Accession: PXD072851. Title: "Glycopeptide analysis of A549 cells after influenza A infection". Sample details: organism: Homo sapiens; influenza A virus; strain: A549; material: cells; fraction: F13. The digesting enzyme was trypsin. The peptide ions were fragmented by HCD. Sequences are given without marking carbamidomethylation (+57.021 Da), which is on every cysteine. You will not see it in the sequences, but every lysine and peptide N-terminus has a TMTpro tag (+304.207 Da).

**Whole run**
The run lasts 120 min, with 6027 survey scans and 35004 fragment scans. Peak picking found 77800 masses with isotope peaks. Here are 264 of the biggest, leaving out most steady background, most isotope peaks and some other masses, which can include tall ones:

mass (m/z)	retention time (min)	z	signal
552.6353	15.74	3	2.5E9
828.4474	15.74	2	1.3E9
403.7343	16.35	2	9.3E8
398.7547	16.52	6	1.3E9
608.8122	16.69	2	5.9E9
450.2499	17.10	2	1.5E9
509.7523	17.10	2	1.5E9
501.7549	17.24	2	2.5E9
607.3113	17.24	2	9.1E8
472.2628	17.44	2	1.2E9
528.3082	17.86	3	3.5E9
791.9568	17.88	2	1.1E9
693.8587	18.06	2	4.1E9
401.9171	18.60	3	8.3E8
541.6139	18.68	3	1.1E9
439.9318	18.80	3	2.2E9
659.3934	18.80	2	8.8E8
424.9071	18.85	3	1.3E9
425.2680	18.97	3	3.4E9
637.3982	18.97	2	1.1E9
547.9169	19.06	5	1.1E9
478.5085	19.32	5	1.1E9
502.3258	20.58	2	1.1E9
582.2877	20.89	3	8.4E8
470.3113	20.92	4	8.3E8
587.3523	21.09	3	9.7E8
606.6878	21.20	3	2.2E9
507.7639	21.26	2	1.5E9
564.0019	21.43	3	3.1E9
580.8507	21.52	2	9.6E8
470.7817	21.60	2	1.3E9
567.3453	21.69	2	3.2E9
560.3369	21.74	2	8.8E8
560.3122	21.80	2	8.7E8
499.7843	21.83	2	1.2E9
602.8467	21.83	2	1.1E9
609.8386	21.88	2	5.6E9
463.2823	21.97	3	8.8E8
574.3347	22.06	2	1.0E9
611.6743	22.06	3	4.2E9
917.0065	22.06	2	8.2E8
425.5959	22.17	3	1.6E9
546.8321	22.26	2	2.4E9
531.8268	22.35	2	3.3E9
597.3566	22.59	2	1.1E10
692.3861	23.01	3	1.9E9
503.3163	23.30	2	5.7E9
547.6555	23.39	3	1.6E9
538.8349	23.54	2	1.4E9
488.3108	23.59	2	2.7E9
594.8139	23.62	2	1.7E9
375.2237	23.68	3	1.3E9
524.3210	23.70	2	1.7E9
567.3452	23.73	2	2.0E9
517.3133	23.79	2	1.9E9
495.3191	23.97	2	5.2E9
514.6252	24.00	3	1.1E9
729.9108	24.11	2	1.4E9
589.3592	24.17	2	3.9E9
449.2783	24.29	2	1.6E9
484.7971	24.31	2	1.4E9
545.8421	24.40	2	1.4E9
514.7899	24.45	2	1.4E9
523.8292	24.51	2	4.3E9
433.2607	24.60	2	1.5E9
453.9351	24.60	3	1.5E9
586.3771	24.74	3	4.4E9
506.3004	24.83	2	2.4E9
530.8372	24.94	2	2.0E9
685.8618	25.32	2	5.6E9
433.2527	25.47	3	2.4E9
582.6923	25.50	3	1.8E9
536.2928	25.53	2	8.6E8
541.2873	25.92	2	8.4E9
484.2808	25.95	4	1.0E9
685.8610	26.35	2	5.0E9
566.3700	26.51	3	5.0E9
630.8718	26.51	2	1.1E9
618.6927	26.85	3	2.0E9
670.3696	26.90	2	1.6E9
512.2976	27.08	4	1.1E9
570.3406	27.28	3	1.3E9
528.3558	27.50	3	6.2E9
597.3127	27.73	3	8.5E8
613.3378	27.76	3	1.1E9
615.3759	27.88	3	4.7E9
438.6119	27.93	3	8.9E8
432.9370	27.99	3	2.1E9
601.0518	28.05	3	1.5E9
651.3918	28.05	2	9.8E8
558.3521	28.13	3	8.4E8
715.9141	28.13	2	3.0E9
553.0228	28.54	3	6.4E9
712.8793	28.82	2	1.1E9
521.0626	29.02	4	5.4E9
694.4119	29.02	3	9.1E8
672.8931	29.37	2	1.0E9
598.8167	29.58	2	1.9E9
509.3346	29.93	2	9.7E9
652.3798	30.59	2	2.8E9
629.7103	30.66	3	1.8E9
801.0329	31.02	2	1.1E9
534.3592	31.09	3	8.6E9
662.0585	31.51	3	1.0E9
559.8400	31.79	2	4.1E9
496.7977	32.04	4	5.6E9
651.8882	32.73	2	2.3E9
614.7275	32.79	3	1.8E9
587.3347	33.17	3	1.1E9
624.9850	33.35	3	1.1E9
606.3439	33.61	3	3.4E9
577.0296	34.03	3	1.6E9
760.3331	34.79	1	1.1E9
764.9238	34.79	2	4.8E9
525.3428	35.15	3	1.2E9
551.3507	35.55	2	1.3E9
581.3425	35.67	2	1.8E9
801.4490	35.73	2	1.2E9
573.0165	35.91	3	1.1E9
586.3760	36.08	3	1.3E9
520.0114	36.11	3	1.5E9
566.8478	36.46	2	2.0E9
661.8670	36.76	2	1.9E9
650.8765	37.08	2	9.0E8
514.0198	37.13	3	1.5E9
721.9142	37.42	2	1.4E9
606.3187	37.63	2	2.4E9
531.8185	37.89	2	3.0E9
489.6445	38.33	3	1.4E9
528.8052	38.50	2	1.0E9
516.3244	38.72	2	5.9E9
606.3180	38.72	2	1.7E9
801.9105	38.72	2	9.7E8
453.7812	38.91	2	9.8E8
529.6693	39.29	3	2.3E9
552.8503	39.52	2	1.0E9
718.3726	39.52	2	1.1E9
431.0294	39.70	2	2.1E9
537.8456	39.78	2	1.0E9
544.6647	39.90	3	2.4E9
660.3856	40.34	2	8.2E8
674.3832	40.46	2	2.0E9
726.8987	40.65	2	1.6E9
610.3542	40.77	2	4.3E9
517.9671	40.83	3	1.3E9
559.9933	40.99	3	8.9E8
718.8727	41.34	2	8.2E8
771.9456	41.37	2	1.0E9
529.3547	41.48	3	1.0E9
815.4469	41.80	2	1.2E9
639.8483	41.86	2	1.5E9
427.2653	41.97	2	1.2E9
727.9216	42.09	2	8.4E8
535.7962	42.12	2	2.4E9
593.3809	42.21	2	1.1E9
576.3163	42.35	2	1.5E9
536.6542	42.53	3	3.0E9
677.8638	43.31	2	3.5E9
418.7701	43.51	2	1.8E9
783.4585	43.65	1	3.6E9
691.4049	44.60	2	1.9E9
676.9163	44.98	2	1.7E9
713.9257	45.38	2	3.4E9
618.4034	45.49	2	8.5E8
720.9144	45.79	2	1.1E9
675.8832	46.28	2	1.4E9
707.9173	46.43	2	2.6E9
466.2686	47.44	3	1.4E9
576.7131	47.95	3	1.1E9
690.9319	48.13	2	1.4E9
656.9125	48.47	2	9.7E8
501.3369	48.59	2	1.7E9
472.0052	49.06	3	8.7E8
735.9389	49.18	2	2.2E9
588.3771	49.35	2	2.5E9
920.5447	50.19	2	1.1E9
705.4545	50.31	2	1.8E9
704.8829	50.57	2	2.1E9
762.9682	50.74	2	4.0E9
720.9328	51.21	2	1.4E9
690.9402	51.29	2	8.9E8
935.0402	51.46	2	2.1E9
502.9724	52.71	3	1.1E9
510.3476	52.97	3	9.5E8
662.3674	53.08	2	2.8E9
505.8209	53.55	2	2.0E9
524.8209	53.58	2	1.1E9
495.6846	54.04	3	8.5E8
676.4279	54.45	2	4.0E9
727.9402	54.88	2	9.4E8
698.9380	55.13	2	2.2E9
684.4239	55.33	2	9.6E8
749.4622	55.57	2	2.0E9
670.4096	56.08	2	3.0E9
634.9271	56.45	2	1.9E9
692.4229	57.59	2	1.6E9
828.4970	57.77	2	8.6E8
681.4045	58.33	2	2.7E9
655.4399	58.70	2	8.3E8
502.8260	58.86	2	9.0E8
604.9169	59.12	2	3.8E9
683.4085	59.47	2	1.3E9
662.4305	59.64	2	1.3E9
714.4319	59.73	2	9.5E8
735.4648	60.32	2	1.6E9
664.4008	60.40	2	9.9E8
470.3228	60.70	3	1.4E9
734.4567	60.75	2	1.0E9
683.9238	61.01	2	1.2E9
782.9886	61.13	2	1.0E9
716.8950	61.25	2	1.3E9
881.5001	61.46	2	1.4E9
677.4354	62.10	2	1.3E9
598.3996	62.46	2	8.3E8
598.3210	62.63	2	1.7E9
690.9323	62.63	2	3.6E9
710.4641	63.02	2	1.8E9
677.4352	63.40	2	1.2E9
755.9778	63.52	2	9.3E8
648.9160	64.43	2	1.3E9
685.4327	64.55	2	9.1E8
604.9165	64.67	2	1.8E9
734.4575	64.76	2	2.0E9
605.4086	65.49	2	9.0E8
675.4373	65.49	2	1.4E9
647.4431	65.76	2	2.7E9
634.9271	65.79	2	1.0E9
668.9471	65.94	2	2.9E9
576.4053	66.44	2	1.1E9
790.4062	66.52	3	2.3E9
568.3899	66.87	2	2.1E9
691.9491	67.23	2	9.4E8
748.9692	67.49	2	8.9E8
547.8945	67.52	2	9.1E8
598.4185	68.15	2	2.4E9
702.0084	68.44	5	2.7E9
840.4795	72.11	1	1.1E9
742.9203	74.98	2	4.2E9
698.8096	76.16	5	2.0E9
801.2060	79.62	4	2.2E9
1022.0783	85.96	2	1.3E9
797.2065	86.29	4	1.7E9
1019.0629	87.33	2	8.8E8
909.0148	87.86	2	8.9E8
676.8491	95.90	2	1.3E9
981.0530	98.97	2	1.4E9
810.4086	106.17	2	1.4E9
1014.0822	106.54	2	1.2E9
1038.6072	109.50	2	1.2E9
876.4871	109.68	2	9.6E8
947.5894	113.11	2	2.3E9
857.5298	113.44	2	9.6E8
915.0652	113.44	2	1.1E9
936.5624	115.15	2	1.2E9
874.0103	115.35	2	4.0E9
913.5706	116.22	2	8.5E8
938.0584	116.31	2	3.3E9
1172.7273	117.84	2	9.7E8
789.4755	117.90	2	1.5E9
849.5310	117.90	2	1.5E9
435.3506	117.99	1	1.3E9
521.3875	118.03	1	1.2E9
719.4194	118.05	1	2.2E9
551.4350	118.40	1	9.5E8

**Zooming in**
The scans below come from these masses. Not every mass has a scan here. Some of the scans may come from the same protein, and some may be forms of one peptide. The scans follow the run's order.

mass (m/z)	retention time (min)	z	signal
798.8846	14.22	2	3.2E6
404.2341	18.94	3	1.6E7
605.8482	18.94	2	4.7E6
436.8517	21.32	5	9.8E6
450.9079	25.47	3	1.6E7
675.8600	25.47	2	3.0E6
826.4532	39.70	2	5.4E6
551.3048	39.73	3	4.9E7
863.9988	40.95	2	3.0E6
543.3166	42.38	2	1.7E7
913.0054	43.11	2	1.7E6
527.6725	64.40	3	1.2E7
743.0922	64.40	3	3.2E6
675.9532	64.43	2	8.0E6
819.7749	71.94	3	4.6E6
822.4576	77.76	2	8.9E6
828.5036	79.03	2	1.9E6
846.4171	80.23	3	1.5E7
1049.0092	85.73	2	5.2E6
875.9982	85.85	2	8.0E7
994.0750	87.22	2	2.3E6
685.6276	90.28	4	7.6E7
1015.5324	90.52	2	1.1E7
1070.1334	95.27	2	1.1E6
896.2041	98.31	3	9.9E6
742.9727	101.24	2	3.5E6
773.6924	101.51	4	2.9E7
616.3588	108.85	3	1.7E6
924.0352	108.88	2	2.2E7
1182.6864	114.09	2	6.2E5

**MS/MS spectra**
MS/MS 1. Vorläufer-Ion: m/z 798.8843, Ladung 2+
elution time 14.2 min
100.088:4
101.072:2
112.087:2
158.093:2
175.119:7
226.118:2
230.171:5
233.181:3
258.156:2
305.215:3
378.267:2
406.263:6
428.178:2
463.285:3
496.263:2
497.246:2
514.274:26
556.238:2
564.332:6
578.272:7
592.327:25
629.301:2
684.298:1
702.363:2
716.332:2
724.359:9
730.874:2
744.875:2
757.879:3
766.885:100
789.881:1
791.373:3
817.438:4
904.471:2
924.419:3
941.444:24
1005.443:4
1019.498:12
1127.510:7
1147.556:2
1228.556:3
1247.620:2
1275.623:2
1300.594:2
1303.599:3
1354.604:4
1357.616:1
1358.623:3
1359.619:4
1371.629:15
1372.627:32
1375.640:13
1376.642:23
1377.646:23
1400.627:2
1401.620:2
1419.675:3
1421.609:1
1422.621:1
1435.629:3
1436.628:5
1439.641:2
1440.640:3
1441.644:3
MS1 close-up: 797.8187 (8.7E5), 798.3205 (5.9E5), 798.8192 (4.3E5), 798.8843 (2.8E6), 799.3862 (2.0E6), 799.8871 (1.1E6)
Rank 1: TGEPQSDQQM[Oxidation]R (very strong)
Identified fragments: 101.07 (imm. Q), 112.09 (imm. R-NH3), 158.09 (y1-NH3), 175.12 (y1), 258.16 (y2-CH4SO), 305.22 (whole tag), 378.27 (a1), 406.26 (b1), 463.29 (b2), 514.27 (y4-CH4SO), 564.33 (a3), 578.27 (y4), 592.33 (b3), 629.30 (y5-CH4SO), 716.33 (y6-CH4SO), 766.89 (prec-CH4SO²⁺), 789.88 (prec-H2O²⁺), 817.44 (b5), 904.47 (b6), 941.44 (y8-CH4SO), 1005.44 (y8), 1019.50 (b7), 1127.51 (y10-CH4SO), 1147.56 (b8), 1247.62 (a9), 1275.62 (b9)

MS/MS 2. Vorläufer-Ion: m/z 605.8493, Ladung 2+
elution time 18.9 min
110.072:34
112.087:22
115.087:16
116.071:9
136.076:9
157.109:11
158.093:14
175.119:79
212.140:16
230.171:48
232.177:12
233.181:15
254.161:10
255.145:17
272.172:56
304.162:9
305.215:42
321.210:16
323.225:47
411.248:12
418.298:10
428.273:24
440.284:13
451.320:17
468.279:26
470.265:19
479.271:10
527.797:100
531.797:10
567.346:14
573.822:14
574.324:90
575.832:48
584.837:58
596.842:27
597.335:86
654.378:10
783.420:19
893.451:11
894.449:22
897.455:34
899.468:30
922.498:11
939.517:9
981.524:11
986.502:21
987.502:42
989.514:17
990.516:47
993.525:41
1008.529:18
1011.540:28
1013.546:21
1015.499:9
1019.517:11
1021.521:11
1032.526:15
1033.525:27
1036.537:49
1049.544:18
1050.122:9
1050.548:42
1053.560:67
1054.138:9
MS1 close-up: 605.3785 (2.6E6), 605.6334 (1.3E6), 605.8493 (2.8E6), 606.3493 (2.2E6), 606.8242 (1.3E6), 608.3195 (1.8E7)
Rank 1: YVSERPR (very strong)
Identified fragments: 112.09 (imm. R-NH3), 136.08 (imm. Y), 157.11 (y1-H2O), 158.09 (y1-NH3), 175.12 (y1), 254.16 (y2-H2O), 255.15 (y2-NH3), 272.17 (y2), 305.22 (whole tag), 411.25 (y3-NH3), 428.27 (y3), 440.28 (a1), 468.28 (b1), 470.27 (b5²⁺), 567.35 (b2), 596.84 (prec-H2O²⁺), 597.34 (prec-NH3²⁺), 654.38 (b3), 783.42 (b4), 922.50 (b5-NH3), 939.52 (b5)

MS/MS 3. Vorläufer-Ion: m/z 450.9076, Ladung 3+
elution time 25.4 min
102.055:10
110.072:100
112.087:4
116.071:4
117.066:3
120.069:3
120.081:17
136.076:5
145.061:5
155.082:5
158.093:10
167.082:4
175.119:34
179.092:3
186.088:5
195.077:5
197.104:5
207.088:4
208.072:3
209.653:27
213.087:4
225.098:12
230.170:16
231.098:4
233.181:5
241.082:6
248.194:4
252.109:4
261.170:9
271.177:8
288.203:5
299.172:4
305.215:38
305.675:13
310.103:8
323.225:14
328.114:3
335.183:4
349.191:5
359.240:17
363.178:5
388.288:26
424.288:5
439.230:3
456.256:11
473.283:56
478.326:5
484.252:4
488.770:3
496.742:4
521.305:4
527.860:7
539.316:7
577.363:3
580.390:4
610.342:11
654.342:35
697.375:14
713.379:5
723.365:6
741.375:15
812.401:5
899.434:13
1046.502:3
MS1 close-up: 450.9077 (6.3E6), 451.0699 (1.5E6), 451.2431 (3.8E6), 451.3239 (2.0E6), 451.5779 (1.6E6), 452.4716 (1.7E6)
Rank 1: FSDSHNALR (very strong)
Identified fragments: 110.07 (imm. H), 112.09 (imm. R-NH3), 120.08 (imm. F), 158.09 (y1-NH3), 175.12 (y1), 186.09 (internal NA), 197.10 (internal SH-CO), 207.09 (internal SH-H2O), 225.10 (internal SH), 252.11 (internal HN), 271.18 (y2-NH3), 288.20 (y2), 299.17 (internal NAL), 305.22 (whole tag), 305.68 (y5²⁺), 349.19 (y6²⁺), 359.24 (y3), 424.29 (a1), 456.26 (y4-NH3), 473.28 (y4), 496.74 (b6²⁺), 521.31 (b2-H2O), 539.32 (b2), 610.34 (y5), 654.34 (b3), 697.38 (y6), 713.38 (a4), 723.37 (b4-H2O), 741.38 (b4), 812.40 (y7), 899.43 (y8)

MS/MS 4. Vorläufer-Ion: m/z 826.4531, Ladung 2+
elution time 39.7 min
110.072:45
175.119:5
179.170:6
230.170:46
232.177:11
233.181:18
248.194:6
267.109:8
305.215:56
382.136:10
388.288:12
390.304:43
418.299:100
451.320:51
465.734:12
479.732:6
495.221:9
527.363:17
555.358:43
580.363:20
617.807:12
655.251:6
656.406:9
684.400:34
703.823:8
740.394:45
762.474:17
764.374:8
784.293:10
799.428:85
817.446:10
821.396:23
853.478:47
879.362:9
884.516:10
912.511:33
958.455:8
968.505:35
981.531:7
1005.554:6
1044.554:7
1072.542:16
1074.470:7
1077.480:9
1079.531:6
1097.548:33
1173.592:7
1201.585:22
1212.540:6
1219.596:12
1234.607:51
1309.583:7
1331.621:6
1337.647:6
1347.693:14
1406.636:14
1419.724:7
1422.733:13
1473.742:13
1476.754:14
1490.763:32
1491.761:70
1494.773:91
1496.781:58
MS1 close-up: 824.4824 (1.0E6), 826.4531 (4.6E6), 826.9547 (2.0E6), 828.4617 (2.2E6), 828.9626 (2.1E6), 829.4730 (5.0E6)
Rank 1: LHEDLCEK (very strong)
Identified fragments: 110.07 (imm. H), 267.11 (internal HE), 305.22 (whole tag), 382.14 (internal HED), 390.30 (a1), 418.30 (b1), 451.32 (y1), 495.22 (internal HEDL), 527.36 (a2), 555.36 (b2), 580.36 (y2), 617.81 (y7²⁺), 656.41 (a3), 684.40 (b3), 740.39 (y3), 799.43 (b4), 817.45 (prec-H2O²⁺), 853.48 (y4), 884.52 (a5), 912.51 (b5), 968.51 (y5), 1044.55 (a6), 1072.54 (b6), 1079.53 (y6-H2O), 1097.55 (y6), 1173.59 (a7), 1201.59 (b7), 1234.61 (y7)

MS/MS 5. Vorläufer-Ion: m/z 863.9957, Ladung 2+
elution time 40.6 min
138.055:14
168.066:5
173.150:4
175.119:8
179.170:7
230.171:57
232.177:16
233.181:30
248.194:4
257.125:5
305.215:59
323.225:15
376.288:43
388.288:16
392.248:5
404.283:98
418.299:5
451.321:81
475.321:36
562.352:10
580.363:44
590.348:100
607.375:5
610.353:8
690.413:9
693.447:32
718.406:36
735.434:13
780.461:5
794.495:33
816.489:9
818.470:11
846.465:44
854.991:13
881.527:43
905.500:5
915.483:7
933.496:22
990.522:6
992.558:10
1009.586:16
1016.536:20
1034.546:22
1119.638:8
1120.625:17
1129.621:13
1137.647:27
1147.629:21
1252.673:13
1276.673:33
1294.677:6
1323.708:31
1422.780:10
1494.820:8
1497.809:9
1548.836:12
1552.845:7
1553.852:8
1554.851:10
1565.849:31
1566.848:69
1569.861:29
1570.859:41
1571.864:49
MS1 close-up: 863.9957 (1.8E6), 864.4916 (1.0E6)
Rank 1: VADQQSTLEK (very strong)
Identified fragments: 257.13 (internal QQ), 305.22 (whole tag), 376.29 (a1), 404.28 (b1), 451.32 (y1), 475.32 (b2), 562.35 (a3), 580.36 (y2), 590.35 (b3), 690.41 (a4), 693.45 (y3), 718.41 (b4), 794.50 (y4), 818.47 (a5), 846.47 (b5), 854.99 (prec-H2O²⁺), 881.53 (y5), 905.50 (a6), 915.48 (b6-H2O), 933.50 (b6), 992.56 (y6-NH3), 1009.59 (y6), 1016.54 (b7-H2O), 1034.55 (b7), 1119.64 (y7-H2O), 1120.63 (y7-NH3), 1129.62 (b8-H2O), 1137.65 (y7), 1147.63 (b8), 1252.67 (y8), 1276.67 (b9), 1323.71 (y9)

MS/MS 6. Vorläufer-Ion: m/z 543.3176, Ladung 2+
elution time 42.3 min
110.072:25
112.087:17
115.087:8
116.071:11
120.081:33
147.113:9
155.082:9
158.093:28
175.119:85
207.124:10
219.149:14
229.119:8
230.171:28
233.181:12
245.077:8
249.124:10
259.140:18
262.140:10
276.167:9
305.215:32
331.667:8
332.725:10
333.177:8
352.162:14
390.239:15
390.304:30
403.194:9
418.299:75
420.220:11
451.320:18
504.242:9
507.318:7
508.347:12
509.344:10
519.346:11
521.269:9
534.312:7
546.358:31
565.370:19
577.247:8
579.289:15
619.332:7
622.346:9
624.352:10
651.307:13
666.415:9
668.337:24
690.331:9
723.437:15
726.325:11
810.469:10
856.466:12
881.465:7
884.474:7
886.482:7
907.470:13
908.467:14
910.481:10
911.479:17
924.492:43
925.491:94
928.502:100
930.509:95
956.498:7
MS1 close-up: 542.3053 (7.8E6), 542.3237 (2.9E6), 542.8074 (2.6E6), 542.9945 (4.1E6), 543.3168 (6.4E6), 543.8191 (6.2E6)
Rank 1: IFTGSTR (very strong)
Identified fragments: 112.09 (imm. R-NH3), 120.08 (imm. F), 158.09 (y1-NH3), 175.12 (y1), 259.14 (y2-NH3), 276.17 (y2), 305.22 (whole tag), 390.30 (a1), 403.19 (y4-NH3), 418.30 (b1), 420.22 (y4), 504.24 (y5-NH3), 521.27 (y5), 534.31 (prec-H2O²⁺), 565.37 (b2), 651.31 (y6-NH3), 666.42 (b3), 668.34 (y6), 723.44 (b4), 810.47 (b5)

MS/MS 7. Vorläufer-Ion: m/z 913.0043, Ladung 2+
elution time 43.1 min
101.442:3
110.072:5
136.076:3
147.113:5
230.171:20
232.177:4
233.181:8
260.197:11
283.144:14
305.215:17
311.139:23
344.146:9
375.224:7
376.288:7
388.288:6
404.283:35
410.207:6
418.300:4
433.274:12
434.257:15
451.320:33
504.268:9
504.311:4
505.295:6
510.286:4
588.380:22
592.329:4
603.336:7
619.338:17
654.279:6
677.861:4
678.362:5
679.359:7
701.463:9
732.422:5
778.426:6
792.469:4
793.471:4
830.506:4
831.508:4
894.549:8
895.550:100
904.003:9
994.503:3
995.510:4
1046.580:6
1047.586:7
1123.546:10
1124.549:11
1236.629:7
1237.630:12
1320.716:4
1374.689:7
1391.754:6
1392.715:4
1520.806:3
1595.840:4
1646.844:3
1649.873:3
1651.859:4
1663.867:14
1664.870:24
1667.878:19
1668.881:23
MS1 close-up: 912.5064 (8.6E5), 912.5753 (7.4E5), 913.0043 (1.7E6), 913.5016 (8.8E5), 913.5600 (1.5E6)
Rank 1: EASSVSEELHK isolated at M+1 (very strong)
Identified fragments: 110.07 (imm. H), 305.22 (whole tag), 434.26 (b1), 451.32 (y1), 505.30 (b2), 588.38 (y2), 592.33 (b3), 679.36 (b4), 701.46 (y3), 778.43 (b5), 830.51 (y4), 831.51 (y4+i), 994.50 (b7), 995.51 (b7+i), 1046.58 (y6), 1047.59 (y6+i), 1123.55 (b8), 1124.55 (b8+i), 1236.63 (b9), 1237.63 (b9+i)

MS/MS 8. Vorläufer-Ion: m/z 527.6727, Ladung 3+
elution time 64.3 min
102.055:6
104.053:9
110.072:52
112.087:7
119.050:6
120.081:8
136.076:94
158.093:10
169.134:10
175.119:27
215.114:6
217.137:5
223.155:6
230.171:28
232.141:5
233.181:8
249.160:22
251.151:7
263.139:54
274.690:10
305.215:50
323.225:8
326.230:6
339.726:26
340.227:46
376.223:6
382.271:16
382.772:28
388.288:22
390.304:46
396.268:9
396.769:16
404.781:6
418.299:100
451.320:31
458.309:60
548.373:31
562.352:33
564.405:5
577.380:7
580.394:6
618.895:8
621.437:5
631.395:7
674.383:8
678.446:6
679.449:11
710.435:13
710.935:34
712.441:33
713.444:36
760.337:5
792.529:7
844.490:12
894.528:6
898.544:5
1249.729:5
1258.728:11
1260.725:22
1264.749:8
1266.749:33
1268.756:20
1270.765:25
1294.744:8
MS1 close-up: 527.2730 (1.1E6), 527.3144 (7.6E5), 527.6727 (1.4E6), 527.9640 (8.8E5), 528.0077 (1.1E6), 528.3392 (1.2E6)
Rank 1: KAVTDLLGR (strong)
Identified fragments: 112.09 (imm. R-NH3), 158.09 (y1-NH3), 175.12 (y1), 215.11 (y2-NH3), 232.14 (y2), 305.22 (whole tag), 396.27 (b2-NH3²⁺), 404.78 (b2²⁺), 458.31 (y4), 562.35 (b5²⁺), 618.90 (b6²⁺), 674.38 (y6), 844.49 (y8)

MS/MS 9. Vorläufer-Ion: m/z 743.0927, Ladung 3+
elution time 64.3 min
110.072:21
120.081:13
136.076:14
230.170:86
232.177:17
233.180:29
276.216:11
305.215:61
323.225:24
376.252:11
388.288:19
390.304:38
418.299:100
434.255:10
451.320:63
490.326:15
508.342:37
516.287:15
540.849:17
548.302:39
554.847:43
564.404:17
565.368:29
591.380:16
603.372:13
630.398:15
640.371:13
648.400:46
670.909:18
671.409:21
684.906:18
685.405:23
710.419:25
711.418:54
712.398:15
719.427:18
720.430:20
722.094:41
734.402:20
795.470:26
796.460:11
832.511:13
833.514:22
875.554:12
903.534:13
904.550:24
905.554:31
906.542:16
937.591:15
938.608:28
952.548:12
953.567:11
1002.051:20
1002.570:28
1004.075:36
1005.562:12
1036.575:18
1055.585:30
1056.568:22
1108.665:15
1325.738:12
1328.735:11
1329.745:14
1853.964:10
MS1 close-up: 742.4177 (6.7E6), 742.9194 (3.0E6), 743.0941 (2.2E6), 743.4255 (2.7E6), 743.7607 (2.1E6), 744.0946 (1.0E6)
Rank 1: LKEEPYFGM[Oxidation]GK (very strong)
Identified fragments: 120.08 (imm. F), 136.08 (imm. Y), 305.22 (whole tag), 390.30 (a1), 418.30 (b1), 451.32 (y1), 490.33 (b3²⁺), 508.34 (y2), 554.85 (b4²⁺), 591.38 (y3-CH4SO), 603.37 (b5²⁺), 648.40 (y4-CH4SO), 684.91 (b6²⁺), 685.41 (b6²⁺+i), 712.40 (y4), 795.47 (y5-CH4SO), 1055.59 (y7-CH4SO)

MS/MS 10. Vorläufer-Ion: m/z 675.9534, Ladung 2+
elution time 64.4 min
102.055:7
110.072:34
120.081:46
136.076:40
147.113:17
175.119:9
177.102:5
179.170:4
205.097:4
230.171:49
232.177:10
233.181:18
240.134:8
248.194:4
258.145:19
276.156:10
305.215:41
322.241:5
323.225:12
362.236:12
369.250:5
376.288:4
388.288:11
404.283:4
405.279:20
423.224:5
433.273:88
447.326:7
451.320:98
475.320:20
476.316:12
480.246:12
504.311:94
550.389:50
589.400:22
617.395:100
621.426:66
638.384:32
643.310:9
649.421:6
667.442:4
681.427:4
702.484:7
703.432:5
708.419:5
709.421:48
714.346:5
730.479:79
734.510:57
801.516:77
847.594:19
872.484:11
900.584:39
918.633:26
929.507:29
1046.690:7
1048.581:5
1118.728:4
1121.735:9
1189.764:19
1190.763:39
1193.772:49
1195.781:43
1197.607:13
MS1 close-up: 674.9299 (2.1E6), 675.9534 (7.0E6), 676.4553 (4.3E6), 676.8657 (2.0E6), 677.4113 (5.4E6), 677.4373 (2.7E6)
Rank 1: QAILAVK (moderate); else QALLAVK (very weak)
Identified fragments for the leading candidate: 305.22 (whole tag), 369.25 (internal AILA), 405.28 (a1), 433.27 (b1), 451.32 (y1), 476.32 (a2), 504.31 (b2), 550.39 (y2), 589.40 (a3), 617.40 (b3), 621.43 (y3), 667.44 (prec-NH3²⁺), 702.48 (a4), 730.48 (b4), 734.51 (y4), 801.52 (b5), 847.59 (y5), 900.58 (b6), 918.63 (y6)

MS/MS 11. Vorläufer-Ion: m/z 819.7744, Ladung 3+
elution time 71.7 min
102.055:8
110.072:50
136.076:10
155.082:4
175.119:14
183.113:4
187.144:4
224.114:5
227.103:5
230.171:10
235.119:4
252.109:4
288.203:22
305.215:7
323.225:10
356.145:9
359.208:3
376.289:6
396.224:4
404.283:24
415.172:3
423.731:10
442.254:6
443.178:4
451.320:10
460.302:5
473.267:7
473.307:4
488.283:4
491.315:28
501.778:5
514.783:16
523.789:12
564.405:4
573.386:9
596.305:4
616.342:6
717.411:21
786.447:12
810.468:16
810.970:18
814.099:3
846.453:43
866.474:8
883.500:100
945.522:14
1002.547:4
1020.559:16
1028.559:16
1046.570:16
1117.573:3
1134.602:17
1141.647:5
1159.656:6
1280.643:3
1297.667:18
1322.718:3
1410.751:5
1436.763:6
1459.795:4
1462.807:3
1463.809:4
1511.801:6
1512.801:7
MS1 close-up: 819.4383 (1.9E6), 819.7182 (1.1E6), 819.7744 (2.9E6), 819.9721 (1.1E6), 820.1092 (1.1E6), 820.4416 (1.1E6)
Rank 1: VSPEEVTIYNHPGIQAELR isolated at M+1 (strong)
Identified fragments: 102.06 (imm. E), 110.07 (imm. H), 136.08 (imm. Y), 155.08 (internal PG), 175.12 (y1), 224.11 (internal NH-CO), 227.10 (internal PE), 235.12 (internal HP), 252.11 (internal NH), 288.20 (y2), 305.22 (whole tag), 356.15 (internal PEE), 376.29 (a1), 396.22 (internal PGIQ), 404.28 (b1), 415.17 (internal YNH), 442.25 (y8²⁺), 443.18 (internal SPEE), 473.31 (b2-H2O), 488.28 (y4), 491.32 (b2), 501.78 (y9-H2O²⁺), 596.31 (internal PGIQAE), 616.34 (y5), 717.41 (b4), 786.45 (y7), 846.45 (b5), 866.47 (y8-NH3), 883.50 (y8), 945.52 (b6), 1002.55 (y9-H2O), 1020.56 (y9), 1028.56 (b7-H2O), 1046.57 (b7), 1117.57 (y10-NH3), 1134.60 (y10), 1141.65 (b8-H2O), 1159.66 (b8), 1280.64 (y11-NH3), 1297.67 (y11), 1322.72 (b9), 1410.75 (y12), 1436.76 (b10), 1511.80 (y13), 1512.80 (y13+i)

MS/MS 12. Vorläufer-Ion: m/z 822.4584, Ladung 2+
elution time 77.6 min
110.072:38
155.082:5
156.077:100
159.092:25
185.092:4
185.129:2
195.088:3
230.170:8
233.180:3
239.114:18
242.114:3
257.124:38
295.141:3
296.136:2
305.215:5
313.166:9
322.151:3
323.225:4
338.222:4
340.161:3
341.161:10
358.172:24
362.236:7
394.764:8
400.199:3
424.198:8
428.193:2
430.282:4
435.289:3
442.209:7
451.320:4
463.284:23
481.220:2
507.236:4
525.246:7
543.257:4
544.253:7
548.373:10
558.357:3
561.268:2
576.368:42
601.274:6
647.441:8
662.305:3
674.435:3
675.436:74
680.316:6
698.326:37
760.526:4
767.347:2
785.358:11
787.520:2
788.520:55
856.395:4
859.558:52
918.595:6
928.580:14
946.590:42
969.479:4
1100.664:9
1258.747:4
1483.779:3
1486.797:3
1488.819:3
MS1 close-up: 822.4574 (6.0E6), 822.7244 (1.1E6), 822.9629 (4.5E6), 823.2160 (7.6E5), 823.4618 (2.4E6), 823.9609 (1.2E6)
Rank 1: GTIVLASPGWTTH (very strong)
Identified fragments: 110.07 (imm. H), 155.08 (internal PG), 156.08 (y1), 159.09 (imm. W), 185.09 (internal SP), 185.13 (internal LA), 239.11 (y2-H2O), 242.11 (internal SPG), 257.12 (y2), 305.22 (whole tag), 340.16 (y3-H2O), 341.16 (internal PGW), 358.17 (y3), 362.24 (b1), 428.19 (internal SPGW), 435.29 (a2), 442.21 (internal PGWT), 463.28 (b2), 543.26 (internal PGWTT), 544.25 (y4), 548.37 (a3), 558.36 (b3-H2O), 576.37 (b3), 601.27 (y5), 647.44 (a4), 675.44 (b4), 680.32 (y6-H2O), 698.33 (y6), 760.53 (a5), 767.35 (y7-H2O), 785.36 (y7), 788.52 (b5), 856.40 (y8), 859.56 (b6), 918.60 (a7), 928.58 (b7-H2O), 946.59 (b7), 969.48 (y9), 1100.66 (b9)

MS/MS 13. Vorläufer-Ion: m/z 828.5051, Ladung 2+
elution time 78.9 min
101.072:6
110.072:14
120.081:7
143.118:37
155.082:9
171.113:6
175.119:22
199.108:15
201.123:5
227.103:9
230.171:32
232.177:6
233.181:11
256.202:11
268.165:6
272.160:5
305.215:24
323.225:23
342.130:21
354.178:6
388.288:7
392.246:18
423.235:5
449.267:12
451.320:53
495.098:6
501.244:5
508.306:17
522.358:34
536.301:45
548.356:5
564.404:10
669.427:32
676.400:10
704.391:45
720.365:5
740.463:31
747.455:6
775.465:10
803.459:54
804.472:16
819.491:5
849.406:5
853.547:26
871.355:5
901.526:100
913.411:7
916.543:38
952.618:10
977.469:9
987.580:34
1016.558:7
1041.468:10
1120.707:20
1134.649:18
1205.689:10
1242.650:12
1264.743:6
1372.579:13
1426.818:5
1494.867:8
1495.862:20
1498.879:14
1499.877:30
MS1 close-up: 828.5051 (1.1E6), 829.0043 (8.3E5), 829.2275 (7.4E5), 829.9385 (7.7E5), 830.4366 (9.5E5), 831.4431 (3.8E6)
Rank 1: SGSPAVLAFAK (very strong)
Identified fragments: 120.08 (imm. F), 143.12 (internal AV-CO), 171.11 (internal AV), 268.17 (internal PAV), 305.22 (whole tag), 392.25 (b1), 449.27 (b2), 451.32 (y1), 508.31 (a3), 522.36 (y2), 536.30 (b3), 669.43 (y3), 676.40 (a5), 704.39 (b5), 740.46 (y4), 775.47 (a6), 803.46 (b6), 819.49 (prec-H2O²⁺), 853.55 (y5), 916.54 (b7), 952.62 (y6), 987.58 (b8), 1120.71 (y8), 1134.65 (b9), 1205.69 (b10)

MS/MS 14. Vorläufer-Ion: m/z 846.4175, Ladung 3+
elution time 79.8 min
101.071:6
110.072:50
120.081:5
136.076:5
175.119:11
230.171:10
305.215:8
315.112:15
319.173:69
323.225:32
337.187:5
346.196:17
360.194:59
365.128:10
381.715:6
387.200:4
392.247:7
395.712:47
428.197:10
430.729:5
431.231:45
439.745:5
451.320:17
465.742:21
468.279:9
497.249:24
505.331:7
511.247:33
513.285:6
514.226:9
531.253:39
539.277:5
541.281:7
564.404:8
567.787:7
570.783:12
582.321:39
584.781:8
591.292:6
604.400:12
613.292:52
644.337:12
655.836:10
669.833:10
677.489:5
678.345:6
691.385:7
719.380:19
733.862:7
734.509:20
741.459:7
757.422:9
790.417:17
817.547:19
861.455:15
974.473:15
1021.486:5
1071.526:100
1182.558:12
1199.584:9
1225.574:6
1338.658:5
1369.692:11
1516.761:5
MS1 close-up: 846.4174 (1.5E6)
Rank 1: YNHAACFGLQPGCLLPDGSR (very strong)
Identified fragments: 101.07 (imm. Q), 110.07 (imm. H), 120.08 (imm. F), 136.08 (imm. Y), 175.12 (y1), 305.22 (whole tag), 315.11 (internal PGC), 319.17 (y3), 360.19 (b3²⁺), 365.13 (internal CFG), 387.20 (b4-NH3²⁺), 395.71 (b4²⁺), 428.20 (internal PGCL), 431.23 (b5²⁺), 468.28 (b1), 511.25 (b6²⁺), 514.23 (y5-NH3), 531.25 (y5), 541.28 (internal PGCLL), 582.32 (b2), 584.78 (b7²⁺), 591.29 (y11-H2O²⁺), 613.29 (b8²⁺), 644.34 (y6), 669.83 (b9²⁺), 691.39 (a3), 719.38 (b3), 733.86 (b10²⁺), 757.42 (y7), 790.42 (b4), 861.46 (b5), 974.47 (y9), 1021.49 (b6), 1071.53 (y10), 1182.56 (y11-NH3), 1199.58 (y11), 1225.57 (b8), 1338.66 (b9), 1369.69 (y13), 1516.76 (y14)

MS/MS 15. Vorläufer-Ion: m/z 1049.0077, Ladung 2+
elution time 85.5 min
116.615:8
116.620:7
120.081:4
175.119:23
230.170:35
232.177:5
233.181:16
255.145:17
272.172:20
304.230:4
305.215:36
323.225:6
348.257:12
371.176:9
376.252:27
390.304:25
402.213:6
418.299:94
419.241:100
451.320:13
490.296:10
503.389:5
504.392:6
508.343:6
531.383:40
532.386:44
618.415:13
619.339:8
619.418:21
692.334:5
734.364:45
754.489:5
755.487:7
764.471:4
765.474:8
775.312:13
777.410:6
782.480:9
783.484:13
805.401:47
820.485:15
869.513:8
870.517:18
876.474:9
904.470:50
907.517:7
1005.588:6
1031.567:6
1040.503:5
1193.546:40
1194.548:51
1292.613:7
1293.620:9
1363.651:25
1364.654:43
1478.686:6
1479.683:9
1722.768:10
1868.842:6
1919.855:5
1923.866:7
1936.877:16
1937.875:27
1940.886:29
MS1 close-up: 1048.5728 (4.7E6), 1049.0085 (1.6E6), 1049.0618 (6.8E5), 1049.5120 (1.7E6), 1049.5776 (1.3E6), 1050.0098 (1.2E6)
Rank 1: ANEDAVPLCMSADFPR (very strong)
Identified fragments: 120.08 (imm. F), 175.12 (y1), 255.15 (y2-NH3), 272.17 (y2), 305.22 (whole tag), 348.26 (a1), 371.18 (internal PLC), 376.25 (b1), 402.21 (y3-NH3), 419.24 (y3), 490.30 (b2), 619.34 (b3), 692.33 (y6), 734.36 (b4), 777.41 (a5), 805.40 (b5), 876.47 (a6), 904.47 (b6), 1040.50 (prec-NH3²⁺), 1193.55 (y10), 1194.55 (y10+i), 1292.61 (y11), 1293.62 (y11+i), 1363.65 (y12), 1478.69 (y13), 1479.68 (y13+i)

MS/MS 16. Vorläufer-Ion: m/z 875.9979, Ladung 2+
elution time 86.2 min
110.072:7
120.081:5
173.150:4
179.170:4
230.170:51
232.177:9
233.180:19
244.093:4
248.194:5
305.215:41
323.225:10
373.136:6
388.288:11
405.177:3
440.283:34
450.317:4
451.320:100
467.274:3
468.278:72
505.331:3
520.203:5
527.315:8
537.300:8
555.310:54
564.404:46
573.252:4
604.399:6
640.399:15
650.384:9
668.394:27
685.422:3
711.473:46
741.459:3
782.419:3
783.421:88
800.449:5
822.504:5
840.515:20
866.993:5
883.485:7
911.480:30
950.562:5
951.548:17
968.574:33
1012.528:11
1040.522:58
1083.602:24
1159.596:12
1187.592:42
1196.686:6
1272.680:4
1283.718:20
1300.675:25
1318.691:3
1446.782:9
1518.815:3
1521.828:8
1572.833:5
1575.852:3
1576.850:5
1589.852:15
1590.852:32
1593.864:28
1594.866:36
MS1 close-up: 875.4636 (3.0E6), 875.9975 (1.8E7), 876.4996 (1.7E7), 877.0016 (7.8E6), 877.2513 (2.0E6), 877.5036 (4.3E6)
Rank 1: YSIDQEFLK (very strong)
Identified fragments: 120.08 (imm. F), 244.09 (internal DQ), 305.22 (whole tag), 373.14 (internal DQE), 405.18 (internal QEF), 440.28 (a1), 451.32 (y1), 468.28 (b1), 520.20 (internal DQEF), 527.32 (a2), 537.30 (b2-H2O), 555.31 (b2), 564.40 (y2), 640.40 (a3), 650.38 (b3-H2O), 668.39 (b3), 711.47 (y3), 783.42 (b4), 822.50 (y4-H2O), 840.52 (y4), 866.99 (prec-H2O²⁺), 883.49 (a5), 911.48 (b5), 950.56 (y5-H2O), 951.55 (y5-NH3), 968.57 (y5), 1012.53 (a6), 1040.52 (b6), 1083.60 (y6), 1159.60 (a7), 1187.59 (b7), 1196.69 (y7), 1272.68 (a8), 1283.72 (y8), 1300.68 (b8)

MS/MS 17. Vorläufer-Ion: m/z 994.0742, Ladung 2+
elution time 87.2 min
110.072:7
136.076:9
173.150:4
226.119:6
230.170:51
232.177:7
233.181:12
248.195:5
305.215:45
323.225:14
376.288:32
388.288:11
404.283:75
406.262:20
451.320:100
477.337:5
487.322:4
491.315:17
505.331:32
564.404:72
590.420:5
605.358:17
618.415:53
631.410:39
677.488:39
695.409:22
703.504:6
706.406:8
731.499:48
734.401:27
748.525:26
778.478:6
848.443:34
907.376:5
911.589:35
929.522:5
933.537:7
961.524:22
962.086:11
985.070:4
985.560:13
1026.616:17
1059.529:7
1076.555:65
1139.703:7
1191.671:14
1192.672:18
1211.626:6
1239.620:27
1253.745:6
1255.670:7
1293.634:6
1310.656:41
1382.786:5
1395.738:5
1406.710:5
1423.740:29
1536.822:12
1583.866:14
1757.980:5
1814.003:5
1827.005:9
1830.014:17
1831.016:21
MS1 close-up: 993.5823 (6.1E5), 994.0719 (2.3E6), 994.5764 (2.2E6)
Rank 1: VSNENLDYAILK (very strong)
Identified fragments: 136.08 (imm. Y), 305.22 (whole tag), 376.29 (a1), 404.28 (b1), 451.32 (y1), 491.32 (b2), 564.40 (y2), 605.36 (b3), 677.49 (y3), 706.41 (a4), 731.50 (y4-NH3), 734.40 (b4), 748.53 (y4), 848.44 (b5), 911.59 (y5), 933.54 (a6), 961.52 (b6), 985.07 (prec-H2O²⁺), 985.56 (prec-NH3²⁺), 1026.62 (y6), 1059.53 (b7-NH3), 1076.56 (b7), 1139.70 (y7), 1211.63 (a8), 1239.62 (b8), 1253.75 (y8), 1293.63 (b9-NH3), 1310.66 (b9), 1382.79 (y9), 1395.74 (a10), 1406.71 (b10-NH3), 1423.74 (b10), 1536.82 (b11), 1583.87 (y11)

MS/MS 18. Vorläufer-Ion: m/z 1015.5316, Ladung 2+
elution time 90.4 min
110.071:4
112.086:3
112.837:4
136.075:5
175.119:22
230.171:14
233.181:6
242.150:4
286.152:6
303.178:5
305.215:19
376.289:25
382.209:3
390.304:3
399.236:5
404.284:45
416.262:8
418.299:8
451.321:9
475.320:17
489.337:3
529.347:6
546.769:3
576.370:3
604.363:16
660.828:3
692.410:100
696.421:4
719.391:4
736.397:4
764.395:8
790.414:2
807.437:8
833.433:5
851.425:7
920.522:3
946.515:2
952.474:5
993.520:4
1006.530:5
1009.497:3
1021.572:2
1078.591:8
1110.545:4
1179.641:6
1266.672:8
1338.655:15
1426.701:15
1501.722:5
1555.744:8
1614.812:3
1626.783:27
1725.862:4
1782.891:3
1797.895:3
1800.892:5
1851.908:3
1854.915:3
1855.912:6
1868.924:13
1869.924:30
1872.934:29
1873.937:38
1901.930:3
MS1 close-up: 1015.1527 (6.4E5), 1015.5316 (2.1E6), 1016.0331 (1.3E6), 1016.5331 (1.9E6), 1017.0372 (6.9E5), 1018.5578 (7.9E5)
Rank 1: VAECSTGTLDYILQR (very strong)
Identified fragments: 112.09 (imm. R-NH3), 136.08 (imm. Y), 175.12 (y1), 242.15 (internal LQ), 286.15 (y2-NH3), 303.18 (y2), 305.22 (whole tag), 376.29 (a1), 399.24 (y3-NH3), 404.28 (b1), 416.26 (y3), 475.32 (b2), 529.35 (y4), 576.37 (a3), 604.36 (b3), 692.41 (y5), 736.40 (a4), 764.40 (b4), 790.41 (y6-NH3), 807.44 (y6), 851.43 (b5), 920.52 (y7), 952.47 (b6), 1006.53 (prec-H2O²⁺), 1009.50 (b7), 1021.57 (y8), 1078.59 (y9), 1110.55 (b8), 1179.64 (y10), 1266.67 (y11), 1338.66 (b10), 1426.70 (y12), 1501.72 (b11), 1555.74 (y13), 1614.81 (b12), 1626.78 (y14)

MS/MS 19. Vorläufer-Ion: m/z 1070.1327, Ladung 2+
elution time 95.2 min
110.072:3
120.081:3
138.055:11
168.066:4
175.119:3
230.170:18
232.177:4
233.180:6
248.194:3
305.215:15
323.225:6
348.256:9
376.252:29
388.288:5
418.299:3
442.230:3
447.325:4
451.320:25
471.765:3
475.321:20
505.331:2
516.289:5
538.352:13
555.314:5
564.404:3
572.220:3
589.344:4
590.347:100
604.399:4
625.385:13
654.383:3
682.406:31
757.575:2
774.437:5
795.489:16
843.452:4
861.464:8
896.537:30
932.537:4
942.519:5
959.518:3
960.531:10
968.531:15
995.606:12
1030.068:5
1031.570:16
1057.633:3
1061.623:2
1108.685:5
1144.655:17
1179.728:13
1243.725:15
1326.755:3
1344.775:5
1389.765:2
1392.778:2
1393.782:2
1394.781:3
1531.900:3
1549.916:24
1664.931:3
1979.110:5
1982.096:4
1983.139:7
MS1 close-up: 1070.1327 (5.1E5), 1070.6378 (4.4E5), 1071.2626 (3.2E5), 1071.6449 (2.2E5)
Rank 1: AVDPSSVALVTLGSSK (very strong)
Identified fragments: 305.22 (whole tag), 348.26 (a1), 376.25 (b1), 442.23 (internal PSSVA), 447.33 (a2), 451.32 (y1), 475.32 (b2), 538.35 (y2), 555.31 (internal PSSVAL), 590.35 (b3), 625.39 (y3), 682.41 (y4), 774.44 (b5), 795.49 (y5), 843.45 (b6-H2O), 861.46 (b6), 896.54 (y6), 932.54 (a7), 942.52 (b7-H2O), 960.53 (b7), 995.61 (y7), 1031.57 (b8), 1061.62 (prec-NH3²⁺), 1108.69 (y8), 1144.66 (b9), 1179.73 (y9), 1243.73 (b10), 1326.76 (b11-H2O), 1344.78 (b11), 1531.90 (y13-H2O), 1549.92 (y13), 1664.93 (y14)

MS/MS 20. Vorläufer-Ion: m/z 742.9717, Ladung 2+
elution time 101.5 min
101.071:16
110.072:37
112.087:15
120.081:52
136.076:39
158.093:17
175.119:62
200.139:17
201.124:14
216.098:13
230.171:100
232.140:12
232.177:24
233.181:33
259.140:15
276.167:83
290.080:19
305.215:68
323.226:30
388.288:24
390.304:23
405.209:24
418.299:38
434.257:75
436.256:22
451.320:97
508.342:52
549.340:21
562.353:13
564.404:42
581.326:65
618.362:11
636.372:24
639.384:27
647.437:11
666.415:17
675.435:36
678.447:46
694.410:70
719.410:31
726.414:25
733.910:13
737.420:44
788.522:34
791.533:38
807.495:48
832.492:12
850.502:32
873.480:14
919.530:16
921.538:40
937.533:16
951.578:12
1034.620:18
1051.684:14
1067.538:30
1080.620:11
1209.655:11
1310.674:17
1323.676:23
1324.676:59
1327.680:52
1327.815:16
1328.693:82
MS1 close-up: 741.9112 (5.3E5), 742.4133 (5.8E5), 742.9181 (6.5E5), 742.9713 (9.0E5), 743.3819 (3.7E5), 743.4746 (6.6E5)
Rank 1: EFILNLK (very strong)
Identified fragments: 120.08 (imm. F), 305.22 (whole tag), 434.26 (b1), 451.32 (y1), 564.40 (y2), 581.33 (b2), 666.42 (a3), 678.45 (y3), 694.41 (b3), 791.53 (y4), 807.50 (b4), 921.54 (b5), 1034.62 (b6), 1051.68 (y6)
Likely interfering peptide: ISGLIYEETR, charge 2, m/z 742.92; its peaks: 175.12 (y1), 276.17 (y2), 405.21 (y3), 562.35 (b3), 675.44 (b4), 788.52 (b5), 951.58 (b6), 1067.54 (y9)

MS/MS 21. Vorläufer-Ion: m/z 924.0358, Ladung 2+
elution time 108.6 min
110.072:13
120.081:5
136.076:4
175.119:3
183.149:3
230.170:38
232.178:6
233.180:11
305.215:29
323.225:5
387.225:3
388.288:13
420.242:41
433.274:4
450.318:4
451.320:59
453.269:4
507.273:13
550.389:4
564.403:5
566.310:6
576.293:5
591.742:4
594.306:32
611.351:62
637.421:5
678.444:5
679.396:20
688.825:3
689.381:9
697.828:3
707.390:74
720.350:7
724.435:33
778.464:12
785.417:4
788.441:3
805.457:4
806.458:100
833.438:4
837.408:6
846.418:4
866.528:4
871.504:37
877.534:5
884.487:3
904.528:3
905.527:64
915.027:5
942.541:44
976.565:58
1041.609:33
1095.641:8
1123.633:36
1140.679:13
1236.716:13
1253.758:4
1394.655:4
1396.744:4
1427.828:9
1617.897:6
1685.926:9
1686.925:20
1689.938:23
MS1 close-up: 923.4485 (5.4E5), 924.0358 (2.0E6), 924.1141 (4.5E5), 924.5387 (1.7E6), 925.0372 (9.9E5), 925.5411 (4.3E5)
Rank 1: DSSLVVAFICK (very strong)
Identified fragments: 120.08 (imm. F), 305.22 (whole tag), 387.23 (internal SSLV), 420.24 (b1), 451.32 (y1), 507.27 (b2), 566.31 (a3), 576.29 (b3-H2O), 594.31 (b3), 611.35 (y2), 679.40 (a4), 689.38 (b4-H2O), 707.39 (b4), 724.44 (y3), 778.46 (a5), 788.44 (b5-H2O), 806.46 (b5), 871.50 (y4), 877.53 (a6), 905.53 (b6), 915.03 (prec-H2O²⁺), 942.54 (y5), 976.57 (b7), 1041.61 (y6), 1095.64 (a8), 1123.63 (b8), 1140.68 (y7), 1236.72 (b9), 1253.76 (y8), 1396.74 (b10), 1427.83 (y10)

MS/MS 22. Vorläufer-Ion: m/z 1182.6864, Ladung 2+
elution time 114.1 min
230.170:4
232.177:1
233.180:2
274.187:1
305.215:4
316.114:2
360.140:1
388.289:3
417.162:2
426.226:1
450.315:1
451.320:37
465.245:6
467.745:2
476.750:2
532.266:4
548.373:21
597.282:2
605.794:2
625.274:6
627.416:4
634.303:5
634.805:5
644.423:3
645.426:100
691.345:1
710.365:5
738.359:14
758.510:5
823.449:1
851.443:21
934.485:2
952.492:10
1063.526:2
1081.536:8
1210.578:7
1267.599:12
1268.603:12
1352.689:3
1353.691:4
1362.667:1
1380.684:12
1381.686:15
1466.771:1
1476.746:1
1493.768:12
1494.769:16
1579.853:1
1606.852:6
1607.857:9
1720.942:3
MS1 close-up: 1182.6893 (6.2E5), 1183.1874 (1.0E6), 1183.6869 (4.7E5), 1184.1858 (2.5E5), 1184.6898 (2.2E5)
Rank 1: CCILTEEGLLLIPPK (very strong)
Identified fragments: 305.22 (whole tag), 316.11 (internal EEG), 360.14 (internal TEE), 417.16 (internal TEEG), 451.32 (y1), 465.25 (b1), 548.37 (y2), 597.28 (a2), 625.27 (b2), 627.42 (y3-H2O), 645.43 (y3), 710.37 (a3), 738.36 (b3), 758.51 (y4), 823.45 (a4), 851.44 (b4), 934.49 (b5-H2O), 952.49 (b5), 1063.53 (b6-H2O), 1081.54 (b6), 1210.58 (b7), 1267.60 (b8), 1268.60 (b8+i), 1352.69 (a9), 1353.69 (a9+i), 1362.67 (b9-H2O), 1380.68 (b9), 1381.69 (b9+i), 1493.77 (b10), 1494.77 (b10+i), 1606.85 (b11), 1607.86 (b11+i)

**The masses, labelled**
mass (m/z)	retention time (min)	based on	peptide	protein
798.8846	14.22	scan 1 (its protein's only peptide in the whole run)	TGEPQSDQQM[Oxidation]R	SLC47A1 (rests on one peptide)
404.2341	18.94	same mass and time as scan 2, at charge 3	YVSERPR	ARFGEF2
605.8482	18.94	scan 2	YVSERPR	ARFGEF2
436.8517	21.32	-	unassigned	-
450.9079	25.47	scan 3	FSDSHNALR	NUP210
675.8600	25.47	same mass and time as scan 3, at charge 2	FSDSHNALR	NUP210
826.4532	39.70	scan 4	LHEDLCEK	LRRC47
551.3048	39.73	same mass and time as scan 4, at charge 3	LHEDLCEK	LRRC47
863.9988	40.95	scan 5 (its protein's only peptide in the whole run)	VADQQSTLEK	DGCR6L (or a close relative) (rests on one peptide)
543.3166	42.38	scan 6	IFTGSTR	ARFGEF2 (or a close relative)
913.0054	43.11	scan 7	EASSVSEELHK isolated at M+1	FTO
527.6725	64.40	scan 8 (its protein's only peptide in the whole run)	KAVTDLLGR	WASL (rests on one peptide)
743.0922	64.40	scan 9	LKEEPYFGM[Oxidation]GK	FTO
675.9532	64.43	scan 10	QAILAVK (I or L uncertain)	PHLDA1 (or a close relative)
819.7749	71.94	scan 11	VSPEEVTIYNHPGIQAELR isolated at M+1	NUP210
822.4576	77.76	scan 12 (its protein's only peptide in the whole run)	GTIVLASPGWTTH	PTGR1 (rests on one peptide)
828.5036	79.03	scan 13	SGSPAVLAFAK	NUP210
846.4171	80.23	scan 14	YNHAACFGLQPGCLLPDGSR	NLN
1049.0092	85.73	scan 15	ANEDAVPLCMSADFPR	FTO
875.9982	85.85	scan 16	YSIDQEFLK	NLN
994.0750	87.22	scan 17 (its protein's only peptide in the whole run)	VSNENLDYAILK	FAM111B (rests on one peptide)
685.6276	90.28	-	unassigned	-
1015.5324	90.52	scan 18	VAECSTGTLDYILQR	FTO
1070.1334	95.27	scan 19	AVDPSSVALVTLGSSK	NUP210
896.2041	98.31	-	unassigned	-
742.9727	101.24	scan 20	EFILNLK	NLN
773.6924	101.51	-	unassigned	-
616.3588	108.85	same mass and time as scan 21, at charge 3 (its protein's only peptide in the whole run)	DSSLVVAFICK	ELAC2 (rests on one peptide)
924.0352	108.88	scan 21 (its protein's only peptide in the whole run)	DSSLVVAFICK	ELAC2 (rests on one peptide)
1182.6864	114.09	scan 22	CCILTEEGLLLIPPK	PHLDA1

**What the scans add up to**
- Scans 2 and 6: 2 peptides of Brefeldin A-inhibited guanine nucleotide-exchange protein 2 (ARFGEF2, Q9Y6D5). These scans cover residues 1075-1081 and 1300-1306 of its 1785 residues. 1 of the peptides could also come from a close relative.
- Scans 3, 11, 13 and 19: 4 peptides of Nuclear pore membrane glycoprotein 210 (NUP210, Q8TEM1). These scans cover residues 170-178, 645-660, 897-915 and 1725-1735 of its 1887 residues.
- Scans 7, 9, 15 and 18: 4 peptides of Alpha-ketoglutarate-dependent dioxygenase FTO (FTO, Q9C0B1). These scans cover residues 53-63, 163-178, 215-225 and 323-337 of its 505 residues.
- Scans 10 and 22: 2 peptides of Pleckstrin homology-like domain family A member 1 (PHLDA1, Q8WV24). These scans cover residues 171-185 and 287-293 of its 401 residues. 1 of the peptides could also come from a close relative.
- Scans 14, 16 and 20: 3 peptides of Neurolysin, mitochondrial (NLN, Q9BYT8). These scans cover residues 335-341, 373-381 and 446-465 of its 704 residues.